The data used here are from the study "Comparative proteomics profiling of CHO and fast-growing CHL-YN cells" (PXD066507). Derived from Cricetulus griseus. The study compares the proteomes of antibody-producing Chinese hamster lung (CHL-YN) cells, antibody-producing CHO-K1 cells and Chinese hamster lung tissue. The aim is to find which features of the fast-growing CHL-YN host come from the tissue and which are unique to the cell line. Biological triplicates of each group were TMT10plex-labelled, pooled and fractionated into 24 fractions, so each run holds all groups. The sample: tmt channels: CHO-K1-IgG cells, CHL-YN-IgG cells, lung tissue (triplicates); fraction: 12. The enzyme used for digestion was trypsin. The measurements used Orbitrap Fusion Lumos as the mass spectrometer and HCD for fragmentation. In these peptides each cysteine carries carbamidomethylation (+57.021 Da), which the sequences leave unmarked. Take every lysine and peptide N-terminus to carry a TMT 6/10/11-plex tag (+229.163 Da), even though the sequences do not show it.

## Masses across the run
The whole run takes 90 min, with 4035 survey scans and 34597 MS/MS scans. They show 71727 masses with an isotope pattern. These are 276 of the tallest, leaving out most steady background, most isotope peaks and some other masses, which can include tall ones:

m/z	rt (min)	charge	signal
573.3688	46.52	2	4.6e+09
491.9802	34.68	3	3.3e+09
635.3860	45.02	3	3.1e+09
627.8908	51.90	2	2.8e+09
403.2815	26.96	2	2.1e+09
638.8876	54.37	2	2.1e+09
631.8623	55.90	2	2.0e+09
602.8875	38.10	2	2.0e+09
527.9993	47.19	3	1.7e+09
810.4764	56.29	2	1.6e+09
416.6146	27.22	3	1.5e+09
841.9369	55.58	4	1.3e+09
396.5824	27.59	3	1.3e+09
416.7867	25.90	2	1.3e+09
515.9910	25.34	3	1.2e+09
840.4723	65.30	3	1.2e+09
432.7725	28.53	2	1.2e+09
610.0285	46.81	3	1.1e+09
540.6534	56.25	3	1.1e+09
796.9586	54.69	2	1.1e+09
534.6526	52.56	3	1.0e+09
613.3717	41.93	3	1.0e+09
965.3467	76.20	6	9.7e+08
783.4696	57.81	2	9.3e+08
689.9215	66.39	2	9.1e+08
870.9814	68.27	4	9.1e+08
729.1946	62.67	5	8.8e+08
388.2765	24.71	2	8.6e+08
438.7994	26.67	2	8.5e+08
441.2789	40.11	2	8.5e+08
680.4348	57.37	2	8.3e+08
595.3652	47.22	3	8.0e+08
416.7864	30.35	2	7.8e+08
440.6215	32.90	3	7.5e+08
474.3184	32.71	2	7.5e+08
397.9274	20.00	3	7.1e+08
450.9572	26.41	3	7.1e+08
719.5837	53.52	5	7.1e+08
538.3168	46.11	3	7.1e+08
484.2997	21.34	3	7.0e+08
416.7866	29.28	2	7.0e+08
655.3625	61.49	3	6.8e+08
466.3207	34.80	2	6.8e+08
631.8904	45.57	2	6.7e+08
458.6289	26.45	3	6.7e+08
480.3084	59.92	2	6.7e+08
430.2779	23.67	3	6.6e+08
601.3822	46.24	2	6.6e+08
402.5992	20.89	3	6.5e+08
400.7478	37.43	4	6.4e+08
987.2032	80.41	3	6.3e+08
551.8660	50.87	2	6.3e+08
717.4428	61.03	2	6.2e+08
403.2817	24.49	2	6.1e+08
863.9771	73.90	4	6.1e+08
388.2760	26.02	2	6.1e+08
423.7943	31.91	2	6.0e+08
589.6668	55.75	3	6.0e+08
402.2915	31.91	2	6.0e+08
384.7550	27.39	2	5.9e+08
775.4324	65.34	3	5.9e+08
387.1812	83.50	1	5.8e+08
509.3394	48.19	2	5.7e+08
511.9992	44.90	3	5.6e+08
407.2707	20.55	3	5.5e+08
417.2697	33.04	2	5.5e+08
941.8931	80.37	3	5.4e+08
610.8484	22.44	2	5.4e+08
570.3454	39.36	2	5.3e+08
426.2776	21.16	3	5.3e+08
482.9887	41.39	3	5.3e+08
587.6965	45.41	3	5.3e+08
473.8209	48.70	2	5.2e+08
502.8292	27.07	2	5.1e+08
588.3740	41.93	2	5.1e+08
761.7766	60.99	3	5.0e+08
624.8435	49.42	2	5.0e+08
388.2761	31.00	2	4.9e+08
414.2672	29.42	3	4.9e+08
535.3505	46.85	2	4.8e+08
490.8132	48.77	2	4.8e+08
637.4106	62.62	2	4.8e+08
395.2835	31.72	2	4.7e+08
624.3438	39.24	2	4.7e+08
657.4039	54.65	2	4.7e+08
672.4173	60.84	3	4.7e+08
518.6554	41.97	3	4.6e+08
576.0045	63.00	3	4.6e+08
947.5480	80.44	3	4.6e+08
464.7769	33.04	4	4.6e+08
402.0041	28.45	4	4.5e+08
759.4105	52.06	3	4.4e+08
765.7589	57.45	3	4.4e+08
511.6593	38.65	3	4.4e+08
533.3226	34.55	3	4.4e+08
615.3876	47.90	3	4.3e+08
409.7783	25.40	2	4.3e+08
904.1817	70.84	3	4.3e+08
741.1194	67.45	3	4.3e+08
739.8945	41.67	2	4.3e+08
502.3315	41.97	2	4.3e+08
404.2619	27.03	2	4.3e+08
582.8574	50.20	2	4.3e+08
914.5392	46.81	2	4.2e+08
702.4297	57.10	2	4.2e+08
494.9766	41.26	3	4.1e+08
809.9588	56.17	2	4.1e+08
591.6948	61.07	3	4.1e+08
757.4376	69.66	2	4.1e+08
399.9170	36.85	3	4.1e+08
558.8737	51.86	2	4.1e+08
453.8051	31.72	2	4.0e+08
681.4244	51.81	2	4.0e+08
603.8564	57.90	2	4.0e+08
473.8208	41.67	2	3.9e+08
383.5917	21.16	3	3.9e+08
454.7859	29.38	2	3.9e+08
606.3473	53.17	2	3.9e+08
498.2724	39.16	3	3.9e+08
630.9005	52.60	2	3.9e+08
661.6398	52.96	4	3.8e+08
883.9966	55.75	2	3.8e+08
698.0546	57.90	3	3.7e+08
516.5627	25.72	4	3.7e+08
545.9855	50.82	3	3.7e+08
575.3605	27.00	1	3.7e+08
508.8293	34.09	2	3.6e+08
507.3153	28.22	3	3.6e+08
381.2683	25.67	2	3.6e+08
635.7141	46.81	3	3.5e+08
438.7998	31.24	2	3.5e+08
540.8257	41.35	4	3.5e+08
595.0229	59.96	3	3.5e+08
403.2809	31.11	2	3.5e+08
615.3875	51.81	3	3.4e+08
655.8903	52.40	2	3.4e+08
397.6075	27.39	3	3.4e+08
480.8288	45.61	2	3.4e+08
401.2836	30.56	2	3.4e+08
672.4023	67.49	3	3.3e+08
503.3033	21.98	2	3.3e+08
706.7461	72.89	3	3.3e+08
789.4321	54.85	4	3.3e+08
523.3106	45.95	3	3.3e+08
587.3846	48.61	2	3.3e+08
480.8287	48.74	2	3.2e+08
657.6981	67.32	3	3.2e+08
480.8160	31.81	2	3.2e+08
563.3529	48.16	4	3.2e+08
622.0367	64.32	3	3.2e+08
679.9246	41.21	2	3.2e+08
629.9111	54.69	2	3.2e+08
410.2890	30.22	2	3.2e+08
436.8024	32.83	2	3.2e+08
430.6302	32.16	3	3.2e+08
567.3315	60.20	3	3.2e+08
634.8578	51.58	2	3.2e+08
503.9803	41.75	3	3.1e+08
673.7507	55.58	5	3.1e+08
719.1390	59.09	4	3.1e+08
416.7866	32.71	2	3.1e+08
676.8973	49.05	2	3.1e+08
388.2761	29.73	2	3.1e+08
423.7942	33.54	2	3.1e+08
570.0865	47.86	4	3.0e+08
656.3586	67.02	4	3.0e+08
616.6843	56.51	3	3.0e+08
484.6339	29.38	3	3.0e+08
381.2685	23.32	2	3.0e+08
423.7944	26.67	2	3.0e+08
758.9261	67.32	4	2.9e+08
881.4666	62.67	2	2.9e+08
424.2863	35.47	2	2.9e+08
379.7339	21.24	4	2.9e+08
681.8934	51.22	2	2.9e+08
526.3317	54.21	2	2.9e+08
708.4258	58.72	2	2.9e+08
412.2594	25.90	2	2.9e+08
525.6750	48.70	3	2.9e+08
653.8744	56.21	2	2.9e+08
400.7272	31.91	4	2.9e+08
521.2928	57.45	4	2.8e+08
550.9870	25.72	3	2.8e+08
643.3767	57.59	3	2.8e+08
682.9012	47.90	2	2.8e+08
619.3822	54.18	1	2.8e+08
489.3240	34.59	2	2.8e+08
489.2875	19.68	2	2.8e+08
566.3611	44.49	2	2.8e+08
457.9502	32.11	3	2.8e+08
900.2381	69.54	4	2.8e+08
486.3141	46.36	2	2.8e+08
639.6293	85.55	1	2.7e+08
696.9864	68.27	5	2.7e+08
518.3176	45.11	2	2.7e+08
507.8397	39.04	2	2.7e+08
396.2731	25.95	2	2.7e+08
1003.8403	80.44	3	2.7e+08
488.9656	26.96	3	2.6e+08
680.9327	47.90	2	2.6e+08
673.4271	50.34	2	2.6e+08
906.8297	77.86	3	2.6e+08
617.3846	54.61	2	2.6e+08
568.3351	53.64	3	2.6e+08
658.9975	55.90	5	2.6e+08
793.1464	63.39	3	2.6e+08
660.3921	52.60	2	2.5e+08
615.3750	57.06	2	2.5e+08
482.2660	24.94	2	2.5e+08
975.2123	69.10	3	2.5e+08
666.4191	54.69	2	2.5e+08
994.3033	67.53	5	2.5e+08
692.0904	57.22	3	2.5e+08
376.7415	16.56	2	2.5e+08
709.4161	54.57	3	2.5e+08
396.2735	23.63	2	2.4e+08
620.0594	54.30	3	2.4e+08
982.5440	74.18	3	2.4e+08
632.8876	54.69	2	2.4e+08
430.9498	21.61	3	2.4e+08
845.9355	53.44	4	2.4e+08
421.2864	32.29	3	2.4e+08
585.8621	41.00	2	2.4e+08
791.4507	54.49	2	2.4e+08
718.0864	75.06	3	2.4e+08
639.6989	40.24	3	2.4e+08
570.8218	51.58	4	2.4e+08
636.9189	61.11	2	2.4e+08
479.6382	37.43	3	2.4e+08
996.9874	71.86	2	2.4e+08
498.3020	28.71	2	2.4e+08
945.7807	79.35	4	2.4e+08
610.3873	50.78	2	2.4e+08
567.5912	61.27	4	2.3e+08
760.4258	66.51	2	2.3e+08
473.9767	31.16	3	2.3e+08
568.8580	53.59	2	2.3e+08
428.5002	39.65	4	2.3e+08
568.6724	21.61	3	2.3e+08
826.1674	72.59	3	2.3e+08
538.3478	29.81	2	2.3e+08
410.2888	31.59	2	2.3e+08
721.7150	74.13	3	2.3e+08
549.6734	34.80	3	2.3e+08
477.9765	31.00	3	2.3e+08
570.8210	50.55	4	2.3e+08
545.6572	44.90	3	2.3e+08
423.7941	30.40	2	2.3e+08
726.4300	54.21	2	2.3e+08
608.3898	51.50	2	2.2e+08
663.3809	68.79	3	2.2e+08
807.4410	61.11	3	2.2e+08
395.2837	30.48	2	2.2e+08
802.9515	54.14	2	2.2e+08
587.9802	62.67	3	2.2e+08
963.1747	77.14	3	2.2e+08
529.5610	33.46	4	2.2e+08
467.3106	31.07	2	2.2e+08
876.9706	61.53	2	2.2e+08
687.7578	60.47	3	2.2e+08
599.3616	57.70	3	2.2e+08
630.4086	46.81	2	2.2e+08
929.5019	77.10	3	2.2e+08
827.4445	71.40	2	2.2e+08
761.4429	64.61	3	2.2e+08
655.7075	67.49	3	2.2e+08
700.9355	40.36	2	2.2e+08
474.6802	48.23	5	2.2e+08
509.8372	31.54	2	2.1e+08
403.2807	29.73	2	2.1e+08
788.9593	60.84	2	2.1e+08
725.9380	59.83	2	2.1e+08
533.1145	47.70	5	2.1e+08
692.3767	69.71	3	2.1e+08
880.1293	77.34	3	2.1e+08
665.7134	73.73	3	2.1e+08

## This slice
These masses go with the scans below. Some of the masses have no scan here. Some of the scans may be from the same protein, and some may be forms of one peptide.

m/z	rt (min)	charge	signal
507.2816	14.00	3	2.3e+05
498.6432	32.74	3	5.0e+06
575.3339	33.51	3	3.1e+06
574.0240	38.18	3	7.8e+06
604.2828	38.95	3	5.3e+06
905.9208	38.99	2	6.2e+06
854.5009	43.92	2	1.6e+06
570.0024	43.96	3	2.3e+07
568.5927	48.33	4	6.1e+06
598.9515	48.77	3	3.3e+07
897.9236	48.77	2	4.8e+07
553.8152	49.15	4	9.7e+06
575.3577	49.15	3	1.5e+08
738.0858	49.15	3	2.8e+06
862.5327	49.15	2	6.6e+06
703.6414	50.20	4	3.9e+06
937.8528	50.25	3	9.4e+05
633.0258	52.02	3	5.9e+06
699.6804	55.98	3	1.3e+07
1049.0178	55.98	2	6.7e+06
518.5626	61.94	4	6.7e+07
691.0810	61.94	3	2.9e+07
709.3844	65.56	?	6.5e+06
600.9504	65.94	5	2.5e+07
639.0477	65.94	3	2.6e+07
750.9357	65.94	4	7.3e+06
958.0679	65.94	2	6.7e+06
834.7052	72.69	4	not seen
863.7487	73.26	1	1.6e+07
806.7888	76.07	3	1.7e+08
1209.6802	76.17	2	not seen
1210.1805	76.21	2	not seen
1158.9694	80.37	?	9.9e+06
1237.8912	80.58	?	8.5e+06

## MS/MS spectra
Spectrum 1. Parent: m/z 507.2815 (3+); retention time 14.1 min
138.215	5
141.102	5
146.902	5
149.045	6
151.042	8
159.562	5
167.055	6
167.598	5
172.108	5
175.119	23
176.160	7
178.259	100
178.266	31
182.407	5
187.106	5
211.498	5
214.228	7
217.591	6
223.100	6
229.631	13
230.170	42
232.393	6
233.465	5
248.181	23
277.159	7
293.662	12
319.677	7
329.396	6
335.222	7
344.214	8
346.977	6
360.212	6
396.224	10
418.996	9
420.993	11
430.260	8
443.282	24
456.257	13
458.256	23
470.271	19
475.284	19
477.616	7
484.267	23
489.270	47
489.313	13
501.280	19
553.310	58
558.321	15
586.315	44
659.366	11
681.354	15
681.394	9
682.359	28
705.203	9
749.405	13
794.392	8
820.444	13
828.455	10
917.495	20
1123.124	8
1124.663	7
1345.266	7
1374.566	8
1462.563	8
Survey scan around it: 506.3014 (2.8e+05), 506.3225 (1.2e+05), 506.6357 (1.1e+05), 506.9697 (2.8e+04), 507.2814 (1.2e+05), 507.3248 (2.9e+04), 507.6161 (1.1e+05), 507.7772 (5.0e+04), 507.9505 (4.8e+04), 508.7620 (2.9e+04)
Identified fragments:
175.119 y1
230.170 whole tag
277.159 y5++
344.214 b1
430.260 a2
456.257 y4
458.256 b2
484.267 b7++
501.280 parent-H2O+++
553.310 y5
558.321 a3
586.315 b3
749.405 y7-NH3
820.444 y8-NH3
917.495 y9-NH3
Candidates, best first: {"NNQPAGRPPPSR": "99%"}
From: RNA/RNP complex-1-interacting phosphatase (Dusp11, A0A3L7H846)

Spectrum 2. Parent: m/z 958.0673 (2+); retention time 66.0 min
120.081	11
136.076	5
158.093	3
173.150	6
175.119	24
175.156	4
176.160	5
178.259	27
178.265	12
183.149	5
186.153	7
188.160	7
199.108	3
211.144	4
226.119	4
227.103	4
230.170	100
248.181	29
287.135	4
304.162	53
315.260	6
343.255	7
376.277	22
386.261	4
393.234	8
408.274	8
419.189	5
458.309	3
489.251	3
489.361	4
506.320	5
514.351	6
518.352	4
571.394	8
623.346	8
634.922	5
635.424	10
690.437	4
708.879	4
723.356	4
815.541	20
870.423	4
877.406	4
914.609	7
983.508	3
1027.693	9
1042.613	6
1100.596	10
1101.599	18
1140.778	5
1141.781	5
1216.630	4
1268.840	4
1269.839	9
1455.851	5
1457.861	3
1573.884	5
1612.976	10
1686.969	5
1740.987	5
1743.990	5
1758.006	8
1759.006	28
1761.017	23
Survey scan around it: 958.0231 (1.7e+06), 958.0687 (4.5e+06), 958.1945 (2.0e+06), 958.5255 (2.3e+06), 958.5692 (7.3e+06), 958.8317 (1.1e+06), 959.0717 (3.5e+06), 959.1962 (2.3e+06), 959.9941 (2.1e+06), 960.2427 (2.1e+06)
Identified fragments:
158.093 y1-NH3
175.119 y1
230.170 whole tag
287.135 y2-NH3
304.162 y2
315.260 a1
343.255 b1
419.189 y3
634.922 b7++
815.541 b3
914.609 b4
1027.693 b5
1100.596 y9
1140.778 b6
1141.781 b6 iso1
1268.840 b7
Candidates, best first: {"LKDVLLQVEDER": "99%"}
From: Myosin-9 (Myh9, A0A3L7I2J9)

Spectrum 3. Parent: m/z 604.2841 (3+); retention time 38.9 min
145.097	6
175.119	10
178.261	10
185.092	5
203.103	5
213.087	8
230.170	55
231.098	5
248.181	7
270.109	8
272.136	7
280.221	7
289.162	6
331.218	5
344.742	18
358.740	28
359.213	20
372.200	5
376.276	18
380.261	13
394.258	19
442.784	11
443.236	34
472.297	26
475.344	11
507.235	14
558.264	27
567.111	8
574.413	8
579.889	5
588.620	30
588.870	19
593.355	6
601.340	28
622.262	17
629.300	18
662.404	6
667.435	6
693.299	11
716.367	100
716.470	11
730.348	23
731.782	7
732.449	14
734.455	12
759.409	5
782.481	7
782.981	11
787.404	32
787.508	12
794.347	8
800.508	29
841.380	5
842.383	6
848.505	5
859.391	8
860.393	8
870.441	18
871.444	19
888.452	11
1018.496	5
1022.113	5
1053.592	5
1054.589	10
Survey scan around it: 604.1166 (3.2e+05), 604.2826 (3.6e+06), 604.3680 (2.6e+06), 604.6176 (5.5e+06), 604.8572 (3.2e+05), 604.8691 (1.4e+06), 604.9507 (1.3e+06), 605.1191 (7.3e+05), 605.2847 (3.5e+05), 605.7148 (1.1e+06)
Identified fragments:
175.119 y1
230.170 whole tag
272.136 y2-NH3
289.162 y2
331.218 a1
359.213 b1
372.200 y3-CH4SO
443.236 y4-CH4SO
472.297 b2
507.235 y4
558.264 y5-CH4SO
601.340 b3
622.262 y5
629.300 y6-CH4SO
693.299 y6
716.367 b4
730.348 y7-CH4SO
759.409 a5
787.404 b5
794.347 y7
859.391 y8-CH4SO
860.393 y8-CH4SO iso1
870.441 b6-H2O
871.444 b6-H2O iso1
888.452 b6
Candidates, best first: {"ELEDATETADAM[Oxidation]NR": "99%"}
From: Myosin-9 (Myh9, A0A3L7I2J9)

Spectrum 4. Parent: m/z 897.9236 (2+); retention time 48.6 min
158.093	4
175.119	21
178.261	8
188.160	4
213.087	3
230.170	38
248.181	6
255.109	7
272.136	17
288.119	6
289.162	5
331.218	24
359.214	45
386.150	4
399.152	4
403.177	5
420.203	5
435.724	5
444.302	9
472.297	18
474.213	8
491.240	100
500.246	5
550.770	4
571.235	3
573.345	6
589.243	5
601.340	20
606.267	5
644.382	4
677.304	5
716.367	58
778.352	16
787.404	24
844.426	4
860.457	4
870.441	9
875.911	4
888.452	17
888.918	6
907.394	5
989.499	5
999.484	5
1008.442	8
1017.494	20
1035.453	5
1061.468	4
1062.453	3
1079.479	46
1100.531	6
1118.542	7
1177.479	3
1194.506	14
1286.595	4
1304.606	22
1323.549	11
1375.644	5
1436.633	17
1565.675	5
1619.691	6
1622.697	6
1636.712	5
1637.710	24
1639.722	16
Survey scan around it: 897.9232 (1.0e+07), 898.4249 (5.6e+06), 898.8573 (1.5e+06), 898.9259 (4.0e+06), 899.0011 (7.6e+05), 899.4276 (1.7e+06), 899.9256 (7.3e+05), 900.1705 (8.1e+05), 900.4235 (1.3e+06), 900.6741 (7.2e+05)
Relative to scan 3, this peptide measures about 16.00 Da lighter. The peaks in common include that scan's b1, b2, b3, b4, b5, b6, y1 and y2. Moved by the same mass: that scan's y4 to 491.240, y5 to 606.267, y6 to 677.304, y7 to 778.352.
Identified fragments:
158.093 y1-NH3
175.119 y1
230.170 whole tag
272.136 y2-NH3
288.119 int. DAT
289.162 y2
331.218 a1
359.214 b1
403.177 y3-NH3
420.203 y3
444.302 a2
472.297 b2
474.213 y4-NH3
491.240 y4
573.345 a3
589.243 y5-NH3
601.340 b3
606.267 y5
677.304 y6
716.367 b4
778.352 y7
787.404 b5
860.457 a6
870.441 b6-H2O
888.452 b6
888.918 parent-H2O++
907.394 y8
989.499 a7
999.484 b7-H2O
1008.442 y9
1017.494 b7
1061.468 y10-H2O
1062.453 y10-NH3
1079.479 y10
1100.531 b8-H2O
1118.542 b8
1177.479 y11-NH3
1194.506 y11
1286.595 b10-H2O
1304.606 b10
1323.549 y12
1375.644 b11
1436.633 y13
Candidates, best first: {"ELEDATETADAMNR": "99%"}
From: Myosin-9 (Myh9, A0A3L7I2J9)

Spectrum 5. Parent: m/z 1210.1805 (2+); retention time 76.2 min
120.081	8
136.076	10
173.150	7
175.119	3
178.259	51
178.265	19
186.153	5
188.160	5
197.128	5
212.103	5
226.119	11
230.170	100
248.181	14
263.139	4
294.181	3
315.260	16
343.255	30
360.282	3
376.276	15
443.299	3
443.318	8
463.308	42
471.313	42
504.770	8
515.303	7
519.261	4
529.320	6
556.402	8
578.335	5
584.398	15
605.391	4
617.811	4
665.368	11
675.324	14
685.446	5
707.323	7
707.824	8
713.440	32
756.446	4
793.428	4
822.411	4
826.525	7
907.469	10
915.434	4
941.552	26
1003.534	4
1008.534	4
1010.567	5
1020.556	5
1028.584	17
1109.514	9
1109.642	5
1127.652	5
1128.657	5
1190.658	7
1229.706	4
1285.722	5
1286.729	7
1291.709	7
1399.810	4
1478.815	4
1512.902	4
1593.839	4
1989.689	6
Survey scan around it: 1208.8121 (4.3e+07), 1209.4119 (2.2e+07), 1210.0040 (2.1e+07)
Identified fragments:
230.170 whole tag
315.260 a1
343.255 b1
376.276 y1
443.318 a2
463.308 y2
471.313 b2
556.402 a3
578.335 y3
584.398 b3
665.368 y4
685.446 a4
713.440 b4
793.428 y5
826.525 b5
907.469 y6
941.552 b6
1003.534 y7-NH3
1010.567 b7-H2O
1020.556 y7
1028.584 b7
1109.642 b8-H2O
1127.652 b8
1128.657 b8 iso1
1190.658 y9
1285.722 b10
1286.729 b10 iso1
1291.709 y10
Candidates, best first: {"LQLELDSVTGLLNQSDSK with an M+1 precursor": "99%"}
From: Myosin-9 (Myh9, A0A3L7I2J9)

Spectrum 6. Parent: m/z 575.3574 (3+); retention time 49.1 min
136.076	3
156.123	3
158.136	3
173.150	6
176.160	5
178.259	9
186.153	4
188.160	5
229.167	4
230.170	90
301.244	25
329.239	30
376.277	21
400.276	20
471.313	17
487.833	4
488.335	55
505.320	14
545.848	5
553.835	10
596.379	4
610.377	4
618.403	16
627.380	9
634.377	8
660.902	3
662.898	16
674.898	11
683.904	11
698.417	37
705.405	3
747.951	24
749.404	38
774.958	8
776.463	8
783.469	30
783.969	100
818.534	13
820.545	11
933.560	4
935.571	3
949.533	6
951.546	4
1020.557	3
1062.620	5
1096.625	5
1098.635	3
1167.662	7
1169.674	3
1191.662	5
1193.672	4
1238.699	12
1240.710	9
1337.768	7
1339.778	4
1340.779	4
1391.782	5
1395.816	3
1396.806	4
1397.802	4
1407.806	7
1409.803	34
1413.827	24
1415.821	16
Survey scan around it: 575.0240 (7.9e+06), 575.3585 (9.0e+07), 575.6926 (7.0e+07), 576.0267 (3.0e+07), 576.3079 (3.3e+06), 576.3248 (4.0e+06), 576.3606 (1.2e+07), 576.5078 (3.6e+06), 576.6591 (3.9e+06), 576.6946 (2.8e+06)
Identified fragments:
136.076 imm. Y
230.170 whole tag
301.244 a1
329.239 b1
376.277 y1
400.276 b2
471.313 b3
488.335 y4++
505.320 y2
545.848 y5++
553.835 b6++
610.377 b7++
618.403 y3
627.380 y6++
634.377 b4
662.898 y7++
674.898 b8++
698.417 y8++
749.404 b5
1395.816 y8
Candidates, best first: {"VAAYDKLEK": "99%"}
From: Myosin-9 (Myh9, A0A3L7I2J9)

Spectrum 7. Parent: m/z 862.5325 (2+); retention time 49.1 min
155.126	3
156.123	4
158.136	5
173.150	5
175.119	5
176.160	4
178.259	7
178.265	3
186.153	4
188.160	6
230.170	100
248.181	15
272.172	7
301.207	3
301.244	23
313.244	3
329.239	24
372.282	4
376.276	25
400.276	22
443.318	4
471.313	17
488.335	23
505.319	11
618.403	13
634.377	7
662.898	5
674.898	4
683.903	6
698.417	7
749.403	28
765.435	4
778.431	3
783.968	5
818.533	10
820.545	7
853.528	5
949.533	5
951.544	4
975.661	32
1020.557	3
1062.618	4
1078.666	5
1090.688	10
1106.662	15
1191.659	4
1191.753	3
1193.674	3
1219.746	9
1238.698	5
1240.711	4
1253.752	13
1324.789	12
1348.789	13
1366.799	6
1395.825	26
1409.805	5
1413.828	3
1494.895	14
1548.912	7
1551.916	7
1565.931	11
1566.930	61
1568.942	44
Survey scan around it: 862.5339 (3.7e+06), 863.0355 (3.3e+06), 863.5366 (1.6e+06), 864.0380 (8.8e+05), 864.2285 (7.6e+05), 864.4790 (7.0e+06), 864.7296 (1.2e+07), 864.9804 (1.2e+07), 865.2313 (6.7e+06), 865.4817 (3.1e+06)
The same neutral mass as scan 6, at another charge and at about the same time. Recurring here: that scan's b8++, y1, y2, y3, y4++, y7++, y8 and y8++.
Identified fragments:
230.170 whole tag
301.244 a1
329.239 b1
372.282 a2
376.276 y1
400.276 b2
443.318 a3
471.313 b3
488.335 y4++
505.319 y2
618.403 y3
634.377 b4
662.898 y7++
674.898 b8++
698.417 y8++
749.403 b5
853.528 parent-H2O++
975.661 y4
1078.666 a6
1090.688 y5
1106.662 b6
1191.753 a7
1219.746 b7
1253.752 y6
1324.789 y7
1348.789 b8
1395.825 y8
Candidates, best first: {"VAAYDKLEK": "99%"}
From: Myosin-9 (Myh9, A0A3L7I2J9)

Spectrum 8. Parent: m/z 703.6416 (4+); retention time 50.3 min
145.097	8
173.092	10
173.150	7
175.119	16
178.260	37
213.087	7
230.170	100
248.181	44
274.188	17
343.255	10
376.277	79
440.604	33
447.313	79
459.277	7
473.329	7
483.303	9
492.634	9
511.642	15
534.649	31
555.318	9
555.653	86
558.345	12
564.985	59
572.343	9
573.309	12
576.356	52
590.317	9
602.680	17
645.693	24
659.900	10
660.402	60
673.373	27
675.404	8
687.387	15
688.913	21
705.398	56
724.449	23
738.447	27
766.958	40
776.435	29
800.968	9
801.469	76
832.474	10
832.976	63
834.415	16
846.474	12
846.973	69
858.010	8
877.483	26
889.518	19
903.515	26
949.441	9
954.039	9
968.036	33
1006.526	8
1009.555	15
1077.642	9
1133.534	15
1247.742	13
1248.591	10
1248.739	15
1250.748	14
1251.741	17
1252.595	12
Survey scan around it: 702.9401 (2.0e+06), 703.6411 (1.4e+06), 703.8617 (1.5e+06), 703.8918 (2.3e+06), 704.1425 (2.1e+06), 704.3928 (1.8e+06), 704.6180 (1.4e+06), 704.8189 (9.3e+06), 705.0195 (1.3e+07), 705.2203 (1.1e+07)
Identified fragments:
145.097 int. TA-CO
173.092 int. TA
230.170 whole tag
376.277 y1
440.604 b5+++
447.313 y2
492.634 b7+++
511.642 b8+++
558.345 y3-H2O
564.985 b9+++
576.356 y3
602.680 b10+++
645.693 b11+++
660.402 b5++
687.387 y4-H2O
688.913 b6++
705.398 y4
738.447 b7++
766.958 b8++
776.435 y5
846.973 b9++
877.483 y6
903.515 b10++
968.036 b11++
1006.526 y7
1009.555 b12-H2O++
Candidates, best first: {"KKMEDGVGCLETAEEAK": "99%"}
From: Myosin-9 (Myh9, A0A3L7I2J9)

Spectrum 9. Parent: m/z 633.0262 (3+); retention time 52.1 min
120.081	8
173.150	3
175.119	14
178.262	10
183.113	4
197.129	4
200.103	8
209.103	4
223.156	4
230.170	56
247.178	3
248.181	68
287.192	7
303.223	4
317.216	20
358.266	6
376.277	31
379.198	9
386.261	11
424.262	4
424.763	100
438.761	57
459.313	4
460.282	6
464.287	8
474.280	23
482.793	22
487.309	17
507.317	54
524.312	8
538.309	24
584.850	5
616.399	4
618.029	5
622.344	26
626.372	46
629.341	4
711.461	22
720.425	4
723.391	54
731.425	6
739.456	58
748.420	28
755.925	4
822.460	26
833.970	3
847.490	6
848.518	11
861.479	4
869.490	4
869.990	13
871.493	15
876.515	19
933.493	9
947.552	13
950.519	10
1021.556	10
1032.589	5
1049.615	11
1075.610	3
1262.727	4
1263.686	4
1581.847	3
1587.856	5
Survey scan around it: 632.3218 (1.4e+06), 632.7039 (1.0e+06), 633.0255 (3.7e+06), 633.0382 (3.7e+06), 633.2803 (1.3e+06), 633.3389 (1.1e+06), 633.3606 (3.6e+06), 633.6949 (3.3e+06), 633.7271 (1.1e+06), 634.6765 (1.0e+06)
Identified fragments:
200.103 int. AQ
209.103 int. HA
230.170 whole tag
358.266 y1-H2O
376.277 y1
438.761 b6++
474.280 b7++
507.317 y2
538.309 b8++
622.344 y3
626.372 b4
711.461 a5
723.391 y4
739.456 b5
822.460 y5
848.518 a6
876.515 b6
933.493 y6-NH3
947.552 b7
950.519 y6
1021.556 y7
1075.610 b8
Candidates, best first: {"Q[Ammonia-loss]IATLHAQVTDMK": "70%"}
From: Myosin-9 (Myh9, A0A3L7I2J9), if the peptide is right

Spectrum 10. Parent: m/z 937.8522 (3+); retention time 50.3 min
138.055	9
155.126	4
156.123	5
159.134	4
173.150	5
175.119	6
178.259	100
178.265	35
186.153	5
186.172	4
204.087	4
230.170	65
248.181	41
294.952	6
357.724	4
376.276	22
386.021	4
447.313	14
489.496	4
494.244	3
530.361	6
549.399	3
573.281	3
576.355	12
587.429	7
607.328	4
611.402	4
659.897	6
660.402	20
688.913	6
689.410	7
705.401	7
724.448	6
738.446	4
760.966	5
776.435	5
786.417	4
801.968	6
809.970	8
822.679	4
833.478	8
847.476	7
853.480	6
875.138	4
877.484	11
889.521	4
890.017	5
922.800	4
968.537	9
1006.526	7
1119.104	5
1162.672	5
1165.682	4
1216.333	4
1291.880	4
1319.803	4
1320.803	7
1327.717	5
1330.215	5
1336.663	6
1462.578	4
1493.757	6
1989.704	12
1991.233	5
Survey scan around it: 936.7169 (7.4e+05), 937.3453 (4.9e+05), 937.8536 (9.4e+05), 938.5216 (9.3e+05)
Same neutral mass as scan 8, at another charge and at about the same time. The peaks in common include scan 8's b7++, y1, y2, y3, y4, y5, y6 and y7.
Identified fragments:
230.170 whole tag
376.276 y1
447.313 y2
576.355 y3
587.429 b1
660.402 b5++
688.913 b6++
689.410 b6++ iso1
705.401 y4
738.446 b7++
776.435 y5
877.484 y6
1006.526 y7
1319.803 b5
1336.663 y10
Candidates, best first: {"KKMEDGVGCLETAEEAK": "99%"}
From: Myosin-9 (Myh9, A0A3L7I2J9)

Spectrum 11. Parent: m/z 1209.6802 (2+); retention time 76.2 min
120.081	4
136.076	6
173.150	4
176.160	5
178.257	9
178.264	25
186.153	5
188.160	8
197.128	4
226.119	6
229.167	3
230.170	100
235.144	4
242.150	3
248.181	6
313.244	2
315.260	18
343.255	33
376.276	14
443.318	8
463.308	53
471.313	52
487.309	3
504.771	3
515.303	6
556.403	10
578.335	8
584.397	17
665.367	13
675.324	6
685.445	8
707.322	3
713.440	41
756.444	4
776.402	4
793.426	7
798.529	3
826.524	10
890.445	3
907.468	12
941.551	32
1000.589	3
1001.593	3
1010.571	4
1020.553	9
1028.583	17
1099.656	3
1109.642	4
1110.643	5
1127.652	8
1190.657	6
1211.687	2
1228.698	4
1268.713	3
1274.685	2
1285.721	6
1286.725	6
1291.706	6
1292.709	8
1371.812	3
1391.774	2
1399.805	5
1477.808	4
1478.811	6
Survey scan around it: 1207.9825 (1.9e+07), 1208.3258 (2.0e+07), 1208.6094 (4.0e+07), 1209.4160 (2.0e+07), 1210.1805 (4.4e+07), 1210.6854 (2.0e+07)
Identified fragments:
230.170 whole tag
242.150 int. QL
315.260 a1
343.255 b1
376.276 y1
443.318 a2
463.308 y2
471.313 b2
556.403 a3
578.335 y3
584.397 b3
665.367 y4
685.445 a4
713.440 b4
776.402 y5-NH3
793.426 y5
798.529 a5
826.524 b5
890.445 y6-NH3
907.468 y6
941.551 b6
1000.589 a7
1001.593 a7 iso1
1010.571 b7-H2O
1020.553 y7
1028.583 b7
1099.656 a8
1109.642 b8-H2O
1110.643 b8-H2O iso1
1127.652 b8
1190.657 y9
1228.698 b9
1274.685 y10-NH3
1285.721 b10
1286.725 b10 iso1
1291.706 y10
1292.709 y10 iso1
1477.808 y12
1478.811 y12 iso1
Candidates, best first: {"LQLELDSVTGLLNQSDSK": "99%"}
From: Myosin-9 (Myh9, A0A3L7I2J9)

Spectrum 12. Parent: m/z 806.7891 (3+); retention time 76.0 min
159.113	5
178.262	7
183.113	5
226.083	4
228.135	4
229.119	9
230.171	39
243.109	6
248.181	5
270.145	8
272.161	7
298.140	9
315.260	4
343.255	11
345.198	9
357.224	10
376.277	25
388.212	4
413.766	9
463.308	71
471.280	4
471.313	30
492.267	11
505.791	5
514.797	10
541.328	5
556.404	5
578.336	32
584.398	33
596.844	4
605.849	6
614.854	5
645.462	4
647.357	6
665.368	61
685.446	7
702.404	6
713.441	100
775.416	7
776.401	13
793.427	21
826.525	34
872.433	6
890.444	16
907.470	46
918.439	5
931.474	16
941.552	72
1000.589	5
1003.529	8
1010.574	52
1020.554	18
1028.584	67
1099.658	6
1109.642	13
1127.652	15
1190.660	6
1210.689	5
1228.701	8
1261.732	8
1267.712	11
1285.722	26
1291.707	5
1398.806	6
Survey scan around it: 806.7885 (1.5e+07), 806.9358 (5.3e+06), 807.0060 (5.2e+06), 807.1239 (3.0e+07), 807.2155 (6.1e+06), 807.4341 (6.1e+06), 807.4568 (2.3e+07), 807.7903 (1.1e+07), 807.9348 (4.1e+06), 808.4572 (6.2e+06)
Same neutral mass as scan 11, in a different charge state and at about the same time. Shared peaks include that scan's y2, y3, y4, y5, y6, y7, y9 and y10.
Identified fragments:
228.135 int. LN
229.119 int. LD
230.171 whole tag
243.109 int. NQ
272.161 int. TGL
315.260 a1
343.255 b1
376.277 y1
388.212 y5-H2O++
463.308 y2
471.313 b2
556.404 a3
578.336 y3
584.398 b3
647.357 y4-H2O
665.368 y4
685.446 a4
713.441 b4
775.416 y5-H2O
776.401 y5-NH3
793.427 y5
826.525 b5
890.444 y6-NH3
907.470 y6
941.552 b6
1000.589 a7
1003.529 y7-NH3
1010.574 b7-H2O
1020.554 y7
1028.584 b7
1099.658 a8
1109.642 b8-H2O
1127.652 b8
1190.660 y9
1210.689 b9-H2O
1228.701 b9
1267.712 b10-H2O
1285.722 b10
1291.707 y10
1398.806 b11
Candidates, best first: {"LQLELDSVTGLLNQSDSK": "99%"}
From: Myosin-9 (Myh9, A0A3L7I2J9)

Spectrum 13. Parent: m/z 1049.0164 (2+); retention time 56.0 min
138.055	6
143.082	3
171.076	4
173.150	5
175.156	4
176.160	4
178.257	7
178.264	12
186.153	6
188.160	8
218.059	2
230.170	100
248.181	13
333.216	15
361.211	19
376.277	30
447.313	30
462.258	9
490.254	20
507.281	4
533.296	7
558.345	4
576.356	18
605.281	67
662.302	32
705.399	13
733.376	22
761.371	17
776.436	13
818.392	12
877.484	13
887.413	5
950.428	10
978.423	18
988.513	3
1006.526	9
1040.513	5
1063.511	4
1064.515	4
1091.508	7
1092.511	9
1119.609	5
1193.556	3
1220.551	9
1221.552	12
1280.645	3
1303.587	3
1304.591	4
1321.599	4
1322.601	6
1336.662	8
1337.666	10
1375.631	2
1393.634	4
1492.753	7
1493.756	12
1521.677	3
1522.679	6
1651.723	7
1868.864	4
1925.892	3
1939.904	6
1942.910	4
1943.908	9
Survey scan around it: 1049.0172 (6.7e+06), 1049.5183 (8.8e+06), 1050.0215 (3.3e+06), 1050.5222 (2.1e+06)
Relative to scan 10, the neutral mass is about 714.52 Da lighter. Shared peaks include that scan's y1, y2, y3, y4, y5, y6, y7 and y10. Moved by the same mass: scan 10's b5 to 605.281 (b3 here).
Identified fragments:
218.059 int. GC
230.170 whole tag
333.216 a1
361.211 b1
376.277 y1
447.313 y2
462.258 a2
490.254 b2
558.345 y3-H2O
576.356 y3
605.281 b3
662.302 b4
705.399 y4
733.376 a5
761.371 b5
776.436 y5
818.392 b6
877.484 y6
950.428 a7
978.423 b7
988.513 y7-H2O
1006.526 y7
1040.513 parent-NH3++
1063.511 a8
1064.515 a8 iso1
1091.508 b8
1119.609 y8
1220.551 b9
1221.552 b9 iso1
1303.587 b10-H2O
1304.591 b10-H2O iso1
1321.599 b10
1322.601 b10 iso1
1336.662 y10
1337.666 y10 iso1
1492.753 y12
1493.756 y12 iso1
1521.677 b12
Candidates, best first: {"MEDGVGCLETAEEAK": "99%"}
From: Myosin-9 (Myh9, A0A3L7I2J9)

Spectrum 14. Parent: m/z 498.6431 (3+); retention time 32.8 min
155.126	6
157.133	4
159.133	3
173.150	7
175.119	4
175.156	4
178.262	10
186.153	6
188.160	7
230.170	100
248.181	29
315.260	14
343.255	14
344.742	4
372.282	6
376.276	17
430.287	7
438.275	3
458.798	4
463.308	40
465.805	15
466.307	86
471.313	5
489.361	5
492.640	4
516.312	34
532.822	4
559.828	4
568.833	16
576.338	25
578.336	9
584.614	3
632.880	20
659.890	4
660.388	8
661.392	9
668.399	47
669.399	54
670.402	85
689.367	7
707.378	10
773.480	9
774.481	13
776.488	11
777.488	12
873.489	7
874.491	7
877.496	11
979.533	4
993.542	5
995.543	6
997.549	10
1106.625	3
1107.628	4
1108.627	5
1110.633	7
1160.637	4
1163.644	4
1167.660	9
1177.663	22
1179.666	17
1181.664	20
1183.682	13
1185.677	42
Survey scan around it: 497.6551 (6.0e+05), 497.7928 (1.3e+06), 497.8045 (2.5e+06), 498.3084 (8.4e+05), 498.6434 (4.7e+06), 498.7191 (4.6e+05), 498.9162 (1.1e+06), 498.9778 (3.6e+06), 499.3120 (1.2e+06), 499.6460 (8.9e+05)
Identified fragments:
230.170 whole tag
315.260 a1
343.255 b1
376.276 y1
430.287 b2
458.798 b4++
463.308 y2
492.640 parent-H2O+++
516.312 b5++
532.822 y5++
559.828 b6++
576.338 y6++
578.336 y3
689.367 y4-H2O
707.378 y4
Candidates, best first: {"ISKEDSK": "80%", "LSKEDSK": "15%"}
From: Protein FRG1 (Frg1, A0A3L7IJ78)

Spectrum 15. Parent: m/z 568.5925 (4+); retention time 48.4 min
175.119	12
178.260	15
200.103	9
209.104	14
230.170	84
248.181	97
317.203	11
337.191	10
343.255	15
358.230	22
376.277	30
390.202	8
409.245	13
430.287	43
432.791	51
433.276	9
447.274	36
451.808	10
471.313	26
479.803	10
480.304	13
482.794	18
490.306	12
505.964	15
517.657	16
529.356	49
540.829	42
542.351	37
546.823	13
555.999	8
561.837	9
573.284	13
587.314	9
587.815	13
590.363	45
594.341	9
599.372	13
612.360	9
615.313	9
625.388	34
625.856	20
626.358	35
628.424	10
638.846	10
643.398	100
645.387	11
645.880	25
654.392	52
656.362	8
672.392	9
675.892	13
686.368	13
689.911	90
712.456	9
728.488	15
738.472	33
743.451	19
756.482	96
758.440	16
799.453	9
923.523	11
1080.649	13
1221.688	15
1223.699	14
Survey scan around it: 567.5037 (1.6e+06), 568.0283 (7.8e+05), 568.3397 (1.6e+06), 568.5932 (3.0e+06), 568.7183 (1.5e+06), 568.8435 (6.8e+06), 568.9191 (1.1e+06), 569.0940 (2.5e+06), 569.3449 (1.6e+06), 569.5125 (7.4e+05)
Identified fragments:
200.103 int. AQ
209.104 int. HA
230.170 whole tag
358.230 b1
376.277 y1
432.791 y3++
447.274 b6++
471.313 b2
482.794 b7++
490.306 y4++
505.964 y9+++
540.829 y5++
542.351 b3
546.823 b8++
590.363 y6++
625.388 b4-H2O
643.398 b4
645.387 y7-H2O++
645.880 y7-NH3++
654.392 y7++
689.911 y8++
728.488 a5
738.472 b5-H2O
756.482 b5
758.440 y9++
1080.649 y5
Candidates, best first: {"QIATLHAQVTDMKK": "99%"}
From: Myosin-9 (Myh9, A0A3L7I2J9)

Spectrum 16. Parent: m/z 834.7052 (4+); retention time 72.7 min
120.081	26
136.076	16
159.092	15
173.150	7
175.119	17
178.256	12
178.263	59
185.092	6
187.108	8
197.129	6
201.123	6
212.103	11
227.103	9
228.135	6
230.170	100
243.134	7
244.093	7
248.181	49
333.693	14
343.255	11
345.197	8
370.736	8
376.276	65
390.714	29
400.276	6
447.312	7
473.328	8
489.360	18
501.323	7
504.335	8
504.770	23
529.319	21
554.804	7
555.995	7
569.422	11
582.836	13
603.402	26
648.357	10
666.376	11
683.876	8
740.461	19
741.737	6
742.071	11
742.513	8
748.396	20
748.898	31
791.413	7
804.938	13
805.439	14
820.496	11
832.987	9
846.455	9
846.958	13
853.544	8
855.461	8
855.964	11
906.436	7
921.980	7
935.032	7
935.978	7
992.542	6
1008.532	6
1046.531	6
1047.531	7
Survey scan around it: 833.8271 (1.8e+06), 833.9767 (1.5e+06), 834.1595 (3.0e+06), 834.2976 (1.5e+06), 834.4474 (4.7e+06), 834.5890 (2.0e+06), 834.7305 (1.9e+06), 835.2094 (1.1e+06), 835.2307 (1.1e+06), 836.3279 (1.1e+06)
Identified fragments:
120.081 imm. F
230.170 whole tag
370.736 y4++
376.276 y1
489.360 y2
582.836 b6++
603.402 y3
648.357 b7++
683.876 b8++
740.461 y4
748.396 b9++
748.898 b9++ iso1
804.938 b10++
805.439 y12-NH3++
846.455 b11-H2O++
846.958 b11-H2O++ iso1
853.544 y5
855.461 b11++
855.964 y13-NH3++
Candidates, best first: {"FSKVEDMAELTCLNEASVLHNLK": "99%"}
From: Myosin-9 (Myh9, A0A3L7I2J9)

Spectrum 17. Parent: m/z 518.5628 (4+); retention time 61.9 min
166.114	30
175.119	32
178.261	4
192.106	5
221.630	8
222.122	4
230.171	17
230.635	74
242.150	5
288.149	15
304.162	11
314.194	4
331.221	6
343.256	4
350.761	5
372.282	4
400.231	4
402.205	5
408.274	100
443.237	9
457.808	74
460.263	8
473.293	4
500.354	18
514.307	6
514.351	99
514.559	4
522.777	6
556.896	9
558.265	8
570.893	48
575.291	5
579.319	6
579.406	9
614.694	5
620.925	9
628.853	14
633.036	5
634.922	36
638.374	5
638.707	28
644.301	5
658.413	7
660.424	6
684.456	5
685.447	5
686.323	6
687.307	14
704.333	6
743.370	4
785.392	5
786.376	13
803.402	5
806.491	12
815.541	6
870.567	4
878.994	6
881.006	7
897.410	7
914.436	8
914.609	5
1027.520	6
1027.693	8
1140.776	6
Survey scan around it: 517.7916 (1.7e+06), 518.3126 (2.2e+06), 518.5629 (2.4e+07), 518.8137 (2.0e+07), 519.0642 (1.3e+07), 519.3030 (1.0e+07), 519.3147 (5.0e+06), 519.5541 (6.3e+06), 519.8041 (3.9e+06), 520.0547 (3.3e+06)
Relative to scan 2, the neutral mass is about 156.10 Da heavier. Recurring here: that scan's b1, b3, b4, b5, b6, b7++ and y1. Shifted by that mass: scan 2's y2 to 460.263 (y3 here), y3 to 575.291 (y4 here).
Identified fragments:
166.114 y2++
175.119 y1
221.630 y3-H2O++
222.122 y3-NH3++
230.171 whole tag
230.635 y3++
242.150 int. LQ
288.149 y4++
314.194 y2-NH3
331.221 y2
343.256 b1
350.761 b2++
402.205 y6++
408.274 b3++
443.237 y3-NH3
457.808 b4++
460.263 y3
473.293 int. KD
514.307 parent-NH3++++
514.351 b5++
514.559 parent-NH3++++ iso1
522.777 y8++
558.265 y4-NH3
570.893 b6++
575.291 y4
579.319 y9++
628.853 y10++
634.922 b7++
684.456 b8++
685.447 int. KDVL
686.323 y5-H2O
687.307 y5-NH3
704.333 y5
785.392 y6-H2O
786.376 y6-NH3
803.402 y6
806.491 b10++
815.541 b3
914.436 y7-NH3
914.609 b4
1027.520 y8-NH3
1027.693 b5
1140.776 b6
Candidates, best first: {"LKDVLLQVEDERR": "99%"}
From: Myosin-9 (Myh9, A0A3L7I2J9)

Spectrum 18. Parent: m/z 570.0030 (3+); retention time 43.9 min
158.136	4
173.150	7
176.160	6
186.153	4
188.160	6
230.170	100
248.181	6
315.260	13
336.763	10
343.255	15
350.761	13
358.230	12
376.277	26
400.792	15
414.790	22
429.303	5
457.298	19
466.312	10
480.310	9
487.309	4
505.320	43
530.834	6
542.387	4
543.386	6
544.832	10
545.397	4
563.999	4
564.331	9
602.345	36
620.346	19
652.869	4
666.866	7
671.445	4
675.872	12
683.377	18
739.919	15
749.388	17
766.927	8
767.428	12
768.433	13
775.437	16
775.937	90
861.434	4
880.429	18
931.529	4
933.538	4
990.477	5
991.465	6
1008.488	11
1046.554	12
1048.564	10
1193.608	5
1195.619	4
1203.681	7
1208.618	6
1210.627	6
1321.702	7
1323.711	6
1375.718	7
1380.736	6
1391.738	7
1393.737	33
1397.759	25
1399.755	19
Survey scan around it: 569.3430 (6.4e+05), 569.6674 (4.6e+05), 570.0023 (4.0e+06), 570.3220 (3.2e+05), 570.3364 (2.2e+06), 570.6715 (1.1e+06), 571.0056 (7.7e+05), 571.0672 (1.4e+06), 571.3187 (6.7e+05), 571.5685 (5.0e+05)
Identified fragments:
230.170 whole tag
315.260 a1
343.255 b1
350.761 b2++
376.277 y1
414.790 b3++
480.310 b4++
487.309 y2-H2O
505.320 y2
544.832 b5++
563.999 parent-H2O+++
564.331 parent-NH3+++
602.345 b6++
620.346 y3
666.866 b7++
683.377 y7++
749.388 y4
880.429 y5
990.477 y6-H2O
991.465 y6-NH3
1008.488 y6
1203.681 b6
Candidates, best first: {"LKQMEDEK": "99%"}
From: Myosin-9 (Myh9, A0A3L7I2J9)

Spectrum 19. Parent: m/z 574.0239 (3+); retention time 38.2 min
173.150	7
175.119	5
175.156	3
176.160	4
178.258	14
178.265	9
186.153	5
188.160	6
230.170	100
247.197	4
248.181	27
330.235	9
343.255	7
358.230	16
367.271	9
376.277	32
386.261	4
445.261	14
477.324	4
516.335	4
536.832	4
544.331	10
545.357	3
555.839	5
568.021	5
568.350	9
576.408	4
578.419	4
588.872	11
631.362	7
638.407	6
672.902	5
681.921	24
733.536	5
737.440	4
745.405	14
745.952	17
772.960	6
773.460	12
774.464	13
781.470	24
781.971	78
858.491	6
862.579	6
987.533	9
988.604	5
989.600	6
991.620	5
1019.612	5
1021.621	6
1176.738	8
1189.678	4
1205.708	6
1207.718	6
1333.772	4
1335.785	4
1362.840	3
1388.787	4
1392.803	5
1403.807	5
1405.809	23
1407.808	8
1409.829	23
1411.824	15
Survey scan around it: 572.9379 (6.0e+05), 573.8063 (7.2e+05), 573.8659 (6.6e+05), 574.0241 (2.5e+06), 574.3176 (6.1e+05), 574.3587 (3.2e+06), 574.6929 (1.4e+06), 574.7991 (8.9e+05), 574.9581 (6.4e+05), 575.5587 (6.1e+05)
Identified fragments:
230.170 whole tag
330.235 a1
358.230 b1
367.271 y2++
376.277 y1
445.261 b2
516.335 a3
544.331 b3
545.357 y5++
568.021 parent-H2O+++
568.350 parent-NH3+++
588.872 y6++
631.362 b4
638.407 y7++
672.902 b8++
681.921 y8++
733.536 y2
745.405 b5
858.491 b6
862.579 y3
987.533 b7
1176.738 y6
1362.840 y8
Candidates, best first: {"QSVSNLEKK": "99%"}
From: Myosin-9 (Myh9, A0A3L7I2J9)

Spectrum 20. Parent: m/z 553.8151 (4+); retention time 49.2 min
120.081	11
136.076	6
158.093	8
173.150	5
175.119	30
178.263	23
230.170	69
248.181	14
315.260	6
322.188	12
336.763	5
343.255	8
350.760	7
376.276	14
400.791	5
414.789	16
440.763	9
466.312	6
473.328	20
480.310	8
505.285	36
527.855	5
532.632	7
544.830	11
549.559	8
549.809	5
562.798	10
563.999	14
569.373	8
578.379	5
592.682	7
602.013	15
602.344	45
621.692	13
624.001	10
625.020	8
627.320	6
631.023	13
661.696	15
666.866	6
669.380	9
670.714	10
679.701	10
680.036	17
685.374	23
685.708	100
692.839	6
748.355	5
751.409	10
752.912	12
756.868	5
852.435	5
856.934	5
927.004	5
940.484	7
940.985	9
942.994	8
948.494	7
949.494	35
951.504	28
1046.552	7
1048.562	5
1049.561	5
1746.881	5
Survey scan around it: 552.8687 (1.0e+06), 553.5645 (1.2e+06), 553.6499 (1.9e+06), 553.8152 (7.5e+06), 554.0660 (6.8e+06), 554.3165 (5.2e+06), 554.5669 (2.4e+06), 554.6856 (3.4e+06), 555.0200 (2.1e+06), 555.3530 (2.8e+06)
Compared with scan 18, this peptide measures about 504.24 Da heavier. The peaks in common include that scan's b1, b2++, b3++, b4++, b5++, b6++ and b7++.
Identified fragments:
120.081 imm. F
158.093 y1-NH3
175.119 y1
230.170 whole tag
315.260 a1
322.188 y2
343.255 b1
350.760 b2++
414.789 b3++
440.763 y5++
480.310 b4++
505.285 y6++
544.830 b5++
549.559 parent-NH3++++
549.809 parent-NH3++++ iso1
562.798 y7++
563.999 b8+++
602.013 b9+++
602.344 b6++
624.001 y11+++
627.320 y8++
631.023 b10+++
666.866 b7++
692.839 y9++
748.355 y10-NH3++
756.868 y10++
Candidates, best first: {"LKQMEDEKNSFR": "99%"}
From: Myosin-9 (Myh9, A0A3L7I2J9)

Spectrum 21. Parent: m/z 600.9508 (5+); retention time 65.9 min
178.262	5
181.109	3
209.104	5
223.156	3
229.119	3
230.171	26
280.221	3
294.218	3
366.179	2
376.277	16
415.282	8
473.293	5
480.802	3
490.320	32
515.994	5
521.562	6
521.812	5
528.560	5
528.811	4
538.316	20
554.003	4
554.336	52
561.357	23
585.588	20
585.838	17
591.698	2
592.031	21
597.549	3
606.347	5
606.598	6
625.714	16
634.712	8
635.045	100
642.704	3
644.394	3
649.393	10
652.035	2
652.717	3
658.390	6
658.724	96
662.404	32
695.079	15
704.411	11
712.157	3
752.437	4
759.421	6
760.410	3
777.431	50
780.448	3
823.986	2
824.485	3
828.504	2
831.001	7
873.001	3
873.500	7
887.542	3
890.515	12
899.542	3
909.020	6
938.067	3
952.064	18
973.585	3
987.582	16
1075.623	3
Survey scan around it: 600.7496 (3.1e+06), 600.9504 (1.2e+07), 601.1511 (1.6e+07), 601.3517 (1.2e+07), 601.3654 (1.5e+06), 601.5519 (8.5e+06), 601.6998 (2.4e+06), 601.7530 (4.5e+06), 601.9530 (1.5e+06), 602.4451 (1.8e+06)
Identified fragments:
181.109 int. AH-CO
209.104 int. AH
229.119 int. DL
230.171 whole tag
294.218 b1++
366.179 int. HID
376.277 y1
415.282 b3++
473.293 y2-NH3
480.802 b4++
490.320 y2
515.994 b7+++
538.316 b5++
554.336 b8+++
561.357 y3
592.031 b9+++
597.549 parent-NH3^5
635.045 b10+++
642.704 y13+++
644.394 y4-H2O
658.724 b11+++
662.404 y4
704.411 b12+++
759.421 y5-H2O
760.410 y5-NH3
777.431 y5
780.448 b14+++
831.001 b8++
887.542 b9++
890.515 y6
952.064 b10++
987.582 b11++
1075.623 b5
Candidates, best first: {"KLEMDLKDLEAHIDTANK": "99%"}
From: Myosin-9 (Myh9, A0A3L7I2J9)

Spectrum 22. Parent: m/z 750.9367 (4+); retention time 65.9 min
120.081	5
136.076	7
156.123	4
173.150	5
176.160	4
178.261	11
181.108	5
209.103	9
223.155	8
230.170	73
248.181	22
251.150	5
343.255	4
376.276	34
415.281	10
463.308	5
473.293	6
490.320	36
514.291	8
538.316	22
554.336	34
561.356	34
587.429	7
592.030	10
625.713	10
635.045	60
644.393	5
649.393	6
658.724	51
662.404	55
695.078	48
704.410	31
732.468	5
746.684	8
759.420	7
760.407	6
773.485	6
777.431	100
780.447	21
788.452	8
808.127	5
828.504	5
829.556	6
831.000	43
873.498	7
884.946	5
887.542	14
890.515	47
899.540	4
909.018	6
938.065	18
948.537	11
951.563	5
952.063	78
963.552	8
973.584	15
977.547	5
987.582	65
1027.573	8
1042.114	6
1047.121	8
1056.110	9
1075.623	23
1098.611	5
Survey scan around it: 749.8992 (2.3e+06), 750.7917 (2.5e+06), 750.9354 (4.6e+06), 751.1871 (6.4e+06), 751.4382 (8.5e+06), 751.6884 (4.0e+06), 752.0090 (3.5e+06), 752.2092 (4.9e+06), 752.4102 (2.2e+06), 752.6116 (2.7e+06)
Same neutral mass as scan 21, at another charge and at about the same time. The peaks in common include that scan's b12+++, b14+++, y1, y2, y3, y4, y5 and y6.
Identified fragments:
181.108 int. AH-CO
209.103 int. AH
223.155 int. HI-CO
230.170 whole tag
251.150 int. HI
376.276 y1
415.281 b3++
473.293 y2-NH3
490.320 y2
514.291 y7++
538.316 b5++
554.336 b8+++
561.356 y3
587.429 b1
592.030 b9+++
635.045 b10+++
644.393 y4-H2O
658.724 b11+++
662.404 y4
704.410 b12+++
746.684 parent-NH3++++
759.420 y5-H2O
760.407 y5-NH3
773.485 b7++
777.431 y5
780.447 b14+++
829.556 b3
831.000 b8++
887.542 b9++
890.515 y6
952.063 b10++
963.552 y13++
987.582 b11++
1027.573 y7
1056.110 b12++
1075.623 b5
1098.611 y8
Candidates, best first: {"KLEMDLKDLEAHIDTANK": "99%"}
From: Myosin-9 (Myh9, A0A3L7I2J9)

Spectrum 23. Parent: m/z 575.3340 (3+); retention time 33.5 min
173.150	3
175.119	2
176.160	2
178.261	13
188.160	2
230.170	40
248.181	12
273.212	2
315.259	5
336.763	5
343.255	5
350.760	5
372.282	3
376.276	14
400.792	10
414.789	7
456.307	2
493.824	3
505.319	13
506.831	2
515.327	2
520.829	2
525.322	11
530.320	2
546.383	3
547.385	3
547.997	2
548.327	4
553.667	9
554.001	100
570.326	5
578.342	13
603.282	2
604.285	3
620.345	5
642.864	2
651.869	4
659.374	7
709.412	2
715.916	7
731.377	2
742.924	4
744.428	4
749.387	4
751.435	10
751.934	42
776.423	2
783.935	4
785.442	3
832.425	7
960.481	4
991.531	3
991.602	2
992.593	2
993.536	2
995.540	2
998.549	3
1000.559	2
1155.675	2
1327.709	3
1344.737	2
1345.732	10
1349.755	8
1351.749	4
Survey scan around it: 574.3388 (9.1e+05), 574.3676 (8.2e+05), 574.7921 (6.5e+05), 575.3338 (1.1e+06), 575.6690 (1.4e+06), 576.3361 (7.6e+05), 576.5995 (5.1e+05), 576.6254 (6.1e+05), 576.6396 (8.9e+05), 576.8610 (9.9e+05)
Compared with scan 18, the neutral mass is about 15.99 Da heavier. Shared peaks include scan 18's b1, b2++, b3++, y1, y2, y3 and y4.
Identified fragments:
230.170 whole tag
315.259 a1
343.255 b1
350.760 b2++
376.276 y1
414.789 b3++
505.319 y2
554.001 parent-CH4SO+++
620.345 y3
731.377 y4-H2O
749.387 y4
832.425 y5-CH4SO
960.481 y6-CH4SO
1155.675 b6-CH4SO
Candidates, best first: {"LKQM[Oxidation]EDEK": "90%"}
From: Myosin-9 (Myh9, A0A3L7I2J9)

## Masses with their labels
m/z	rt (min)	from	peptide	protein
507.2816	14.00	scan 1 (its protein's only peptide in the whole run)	NNQPAGRPPPSR	Dusp11 (rests on one peptide)
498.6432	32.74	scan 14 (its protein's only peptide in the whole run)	ISKEDSK (I or L uncertain)	Frg1 (rests on one peptide)
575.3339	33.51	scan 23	LKQM[Oxidation]EDEK	Myh9
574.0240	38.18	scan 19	QSVSNLEKK	Myh9
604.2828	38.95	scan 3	ELEDATETADAM[Oxidation]NR	Myh9
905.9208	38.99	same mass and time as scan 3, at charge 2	ELEDATETADAM[Oxidation]NR	Myh9
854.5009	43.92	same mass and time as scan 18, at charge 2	LKQMEDEK	Myh9
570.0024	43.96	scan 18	LKQMEDEK	Myh9
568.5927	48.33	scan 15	QIATLHAQVTDMKK	Myh9
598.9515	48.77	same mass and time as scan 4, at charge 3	ELEDATETADAMNR	Myh9
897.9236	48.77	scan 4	ELEDATETADAMNR	Myh9
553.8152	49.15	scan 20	LKQMEDEKNSFR	Myh9
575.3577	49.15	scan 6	VAAYDKLEK	Myh9
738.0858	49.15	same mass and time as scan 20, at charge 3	LKQMEDEKNSFR	Myh9
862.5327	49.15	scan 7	VAAYDKLEK	Myh9
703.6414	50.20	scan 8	KKMEDGVGCLETAEEAK	Myh9
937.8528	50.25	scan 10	KKMEDGVGCLETAEEAK	Myh9
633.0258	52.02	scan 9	Q[Ammonia-loss]IATLHAQVTDMK (uncertain)	Myh9, if the peptide is right
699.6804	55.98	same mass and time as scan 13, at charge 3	MEDGVGCLETAEEAK	Myh9
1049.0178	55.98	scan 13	MEDGVGCLETAEEAK	Myh9
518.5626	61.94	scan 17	LKDVLLQVEDERR	Myh9
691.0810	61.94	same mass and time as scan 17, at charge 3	LKDVLLQVEDERR	Myh9
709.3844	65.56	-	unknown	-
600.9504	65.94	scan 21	KLEMDLKDLEAHIDTANK	Myh9
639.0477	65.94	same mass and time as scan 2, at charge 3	LKDVLLQVEDER	Myh9
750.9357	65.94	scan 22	KLEMDLKDLEAHIDTANK	Myh9
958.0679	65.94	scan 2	LKDVLLQVEDER	Myh9
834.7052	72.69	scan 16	FSKVEDMAELTCLNEASVLHNLK	Myh9
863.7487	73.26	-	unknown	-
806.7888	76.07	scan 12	LQLELDSVTGLLNQSDSK	Myh9
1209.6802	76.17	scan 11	LQLELDSVTGLLNQSDSK	Myh9
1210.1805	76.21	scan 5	LQLELDSVTGLLNQSDSK with an M+1 precursor	Myh9
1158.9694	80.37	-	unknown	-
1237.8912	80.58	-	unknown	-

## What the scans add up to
- Scans 2, 3, 4, 5, 6, 7, 8, 10, 11, 12, 13, 15, 16, 17, 18, 19, 20, 21, 22 and 23: 13 peptides of Myosin-9 (Myh9, A0A3L7I2J9). These scans cover residues 80-102, 1278-1295, 1331-1342, 1358-1387, 1405-1413, 1434-1442, 1614-1631, 1844-1856 and 1899-1912 of its 1960 residues. Scan 9 may belong here too.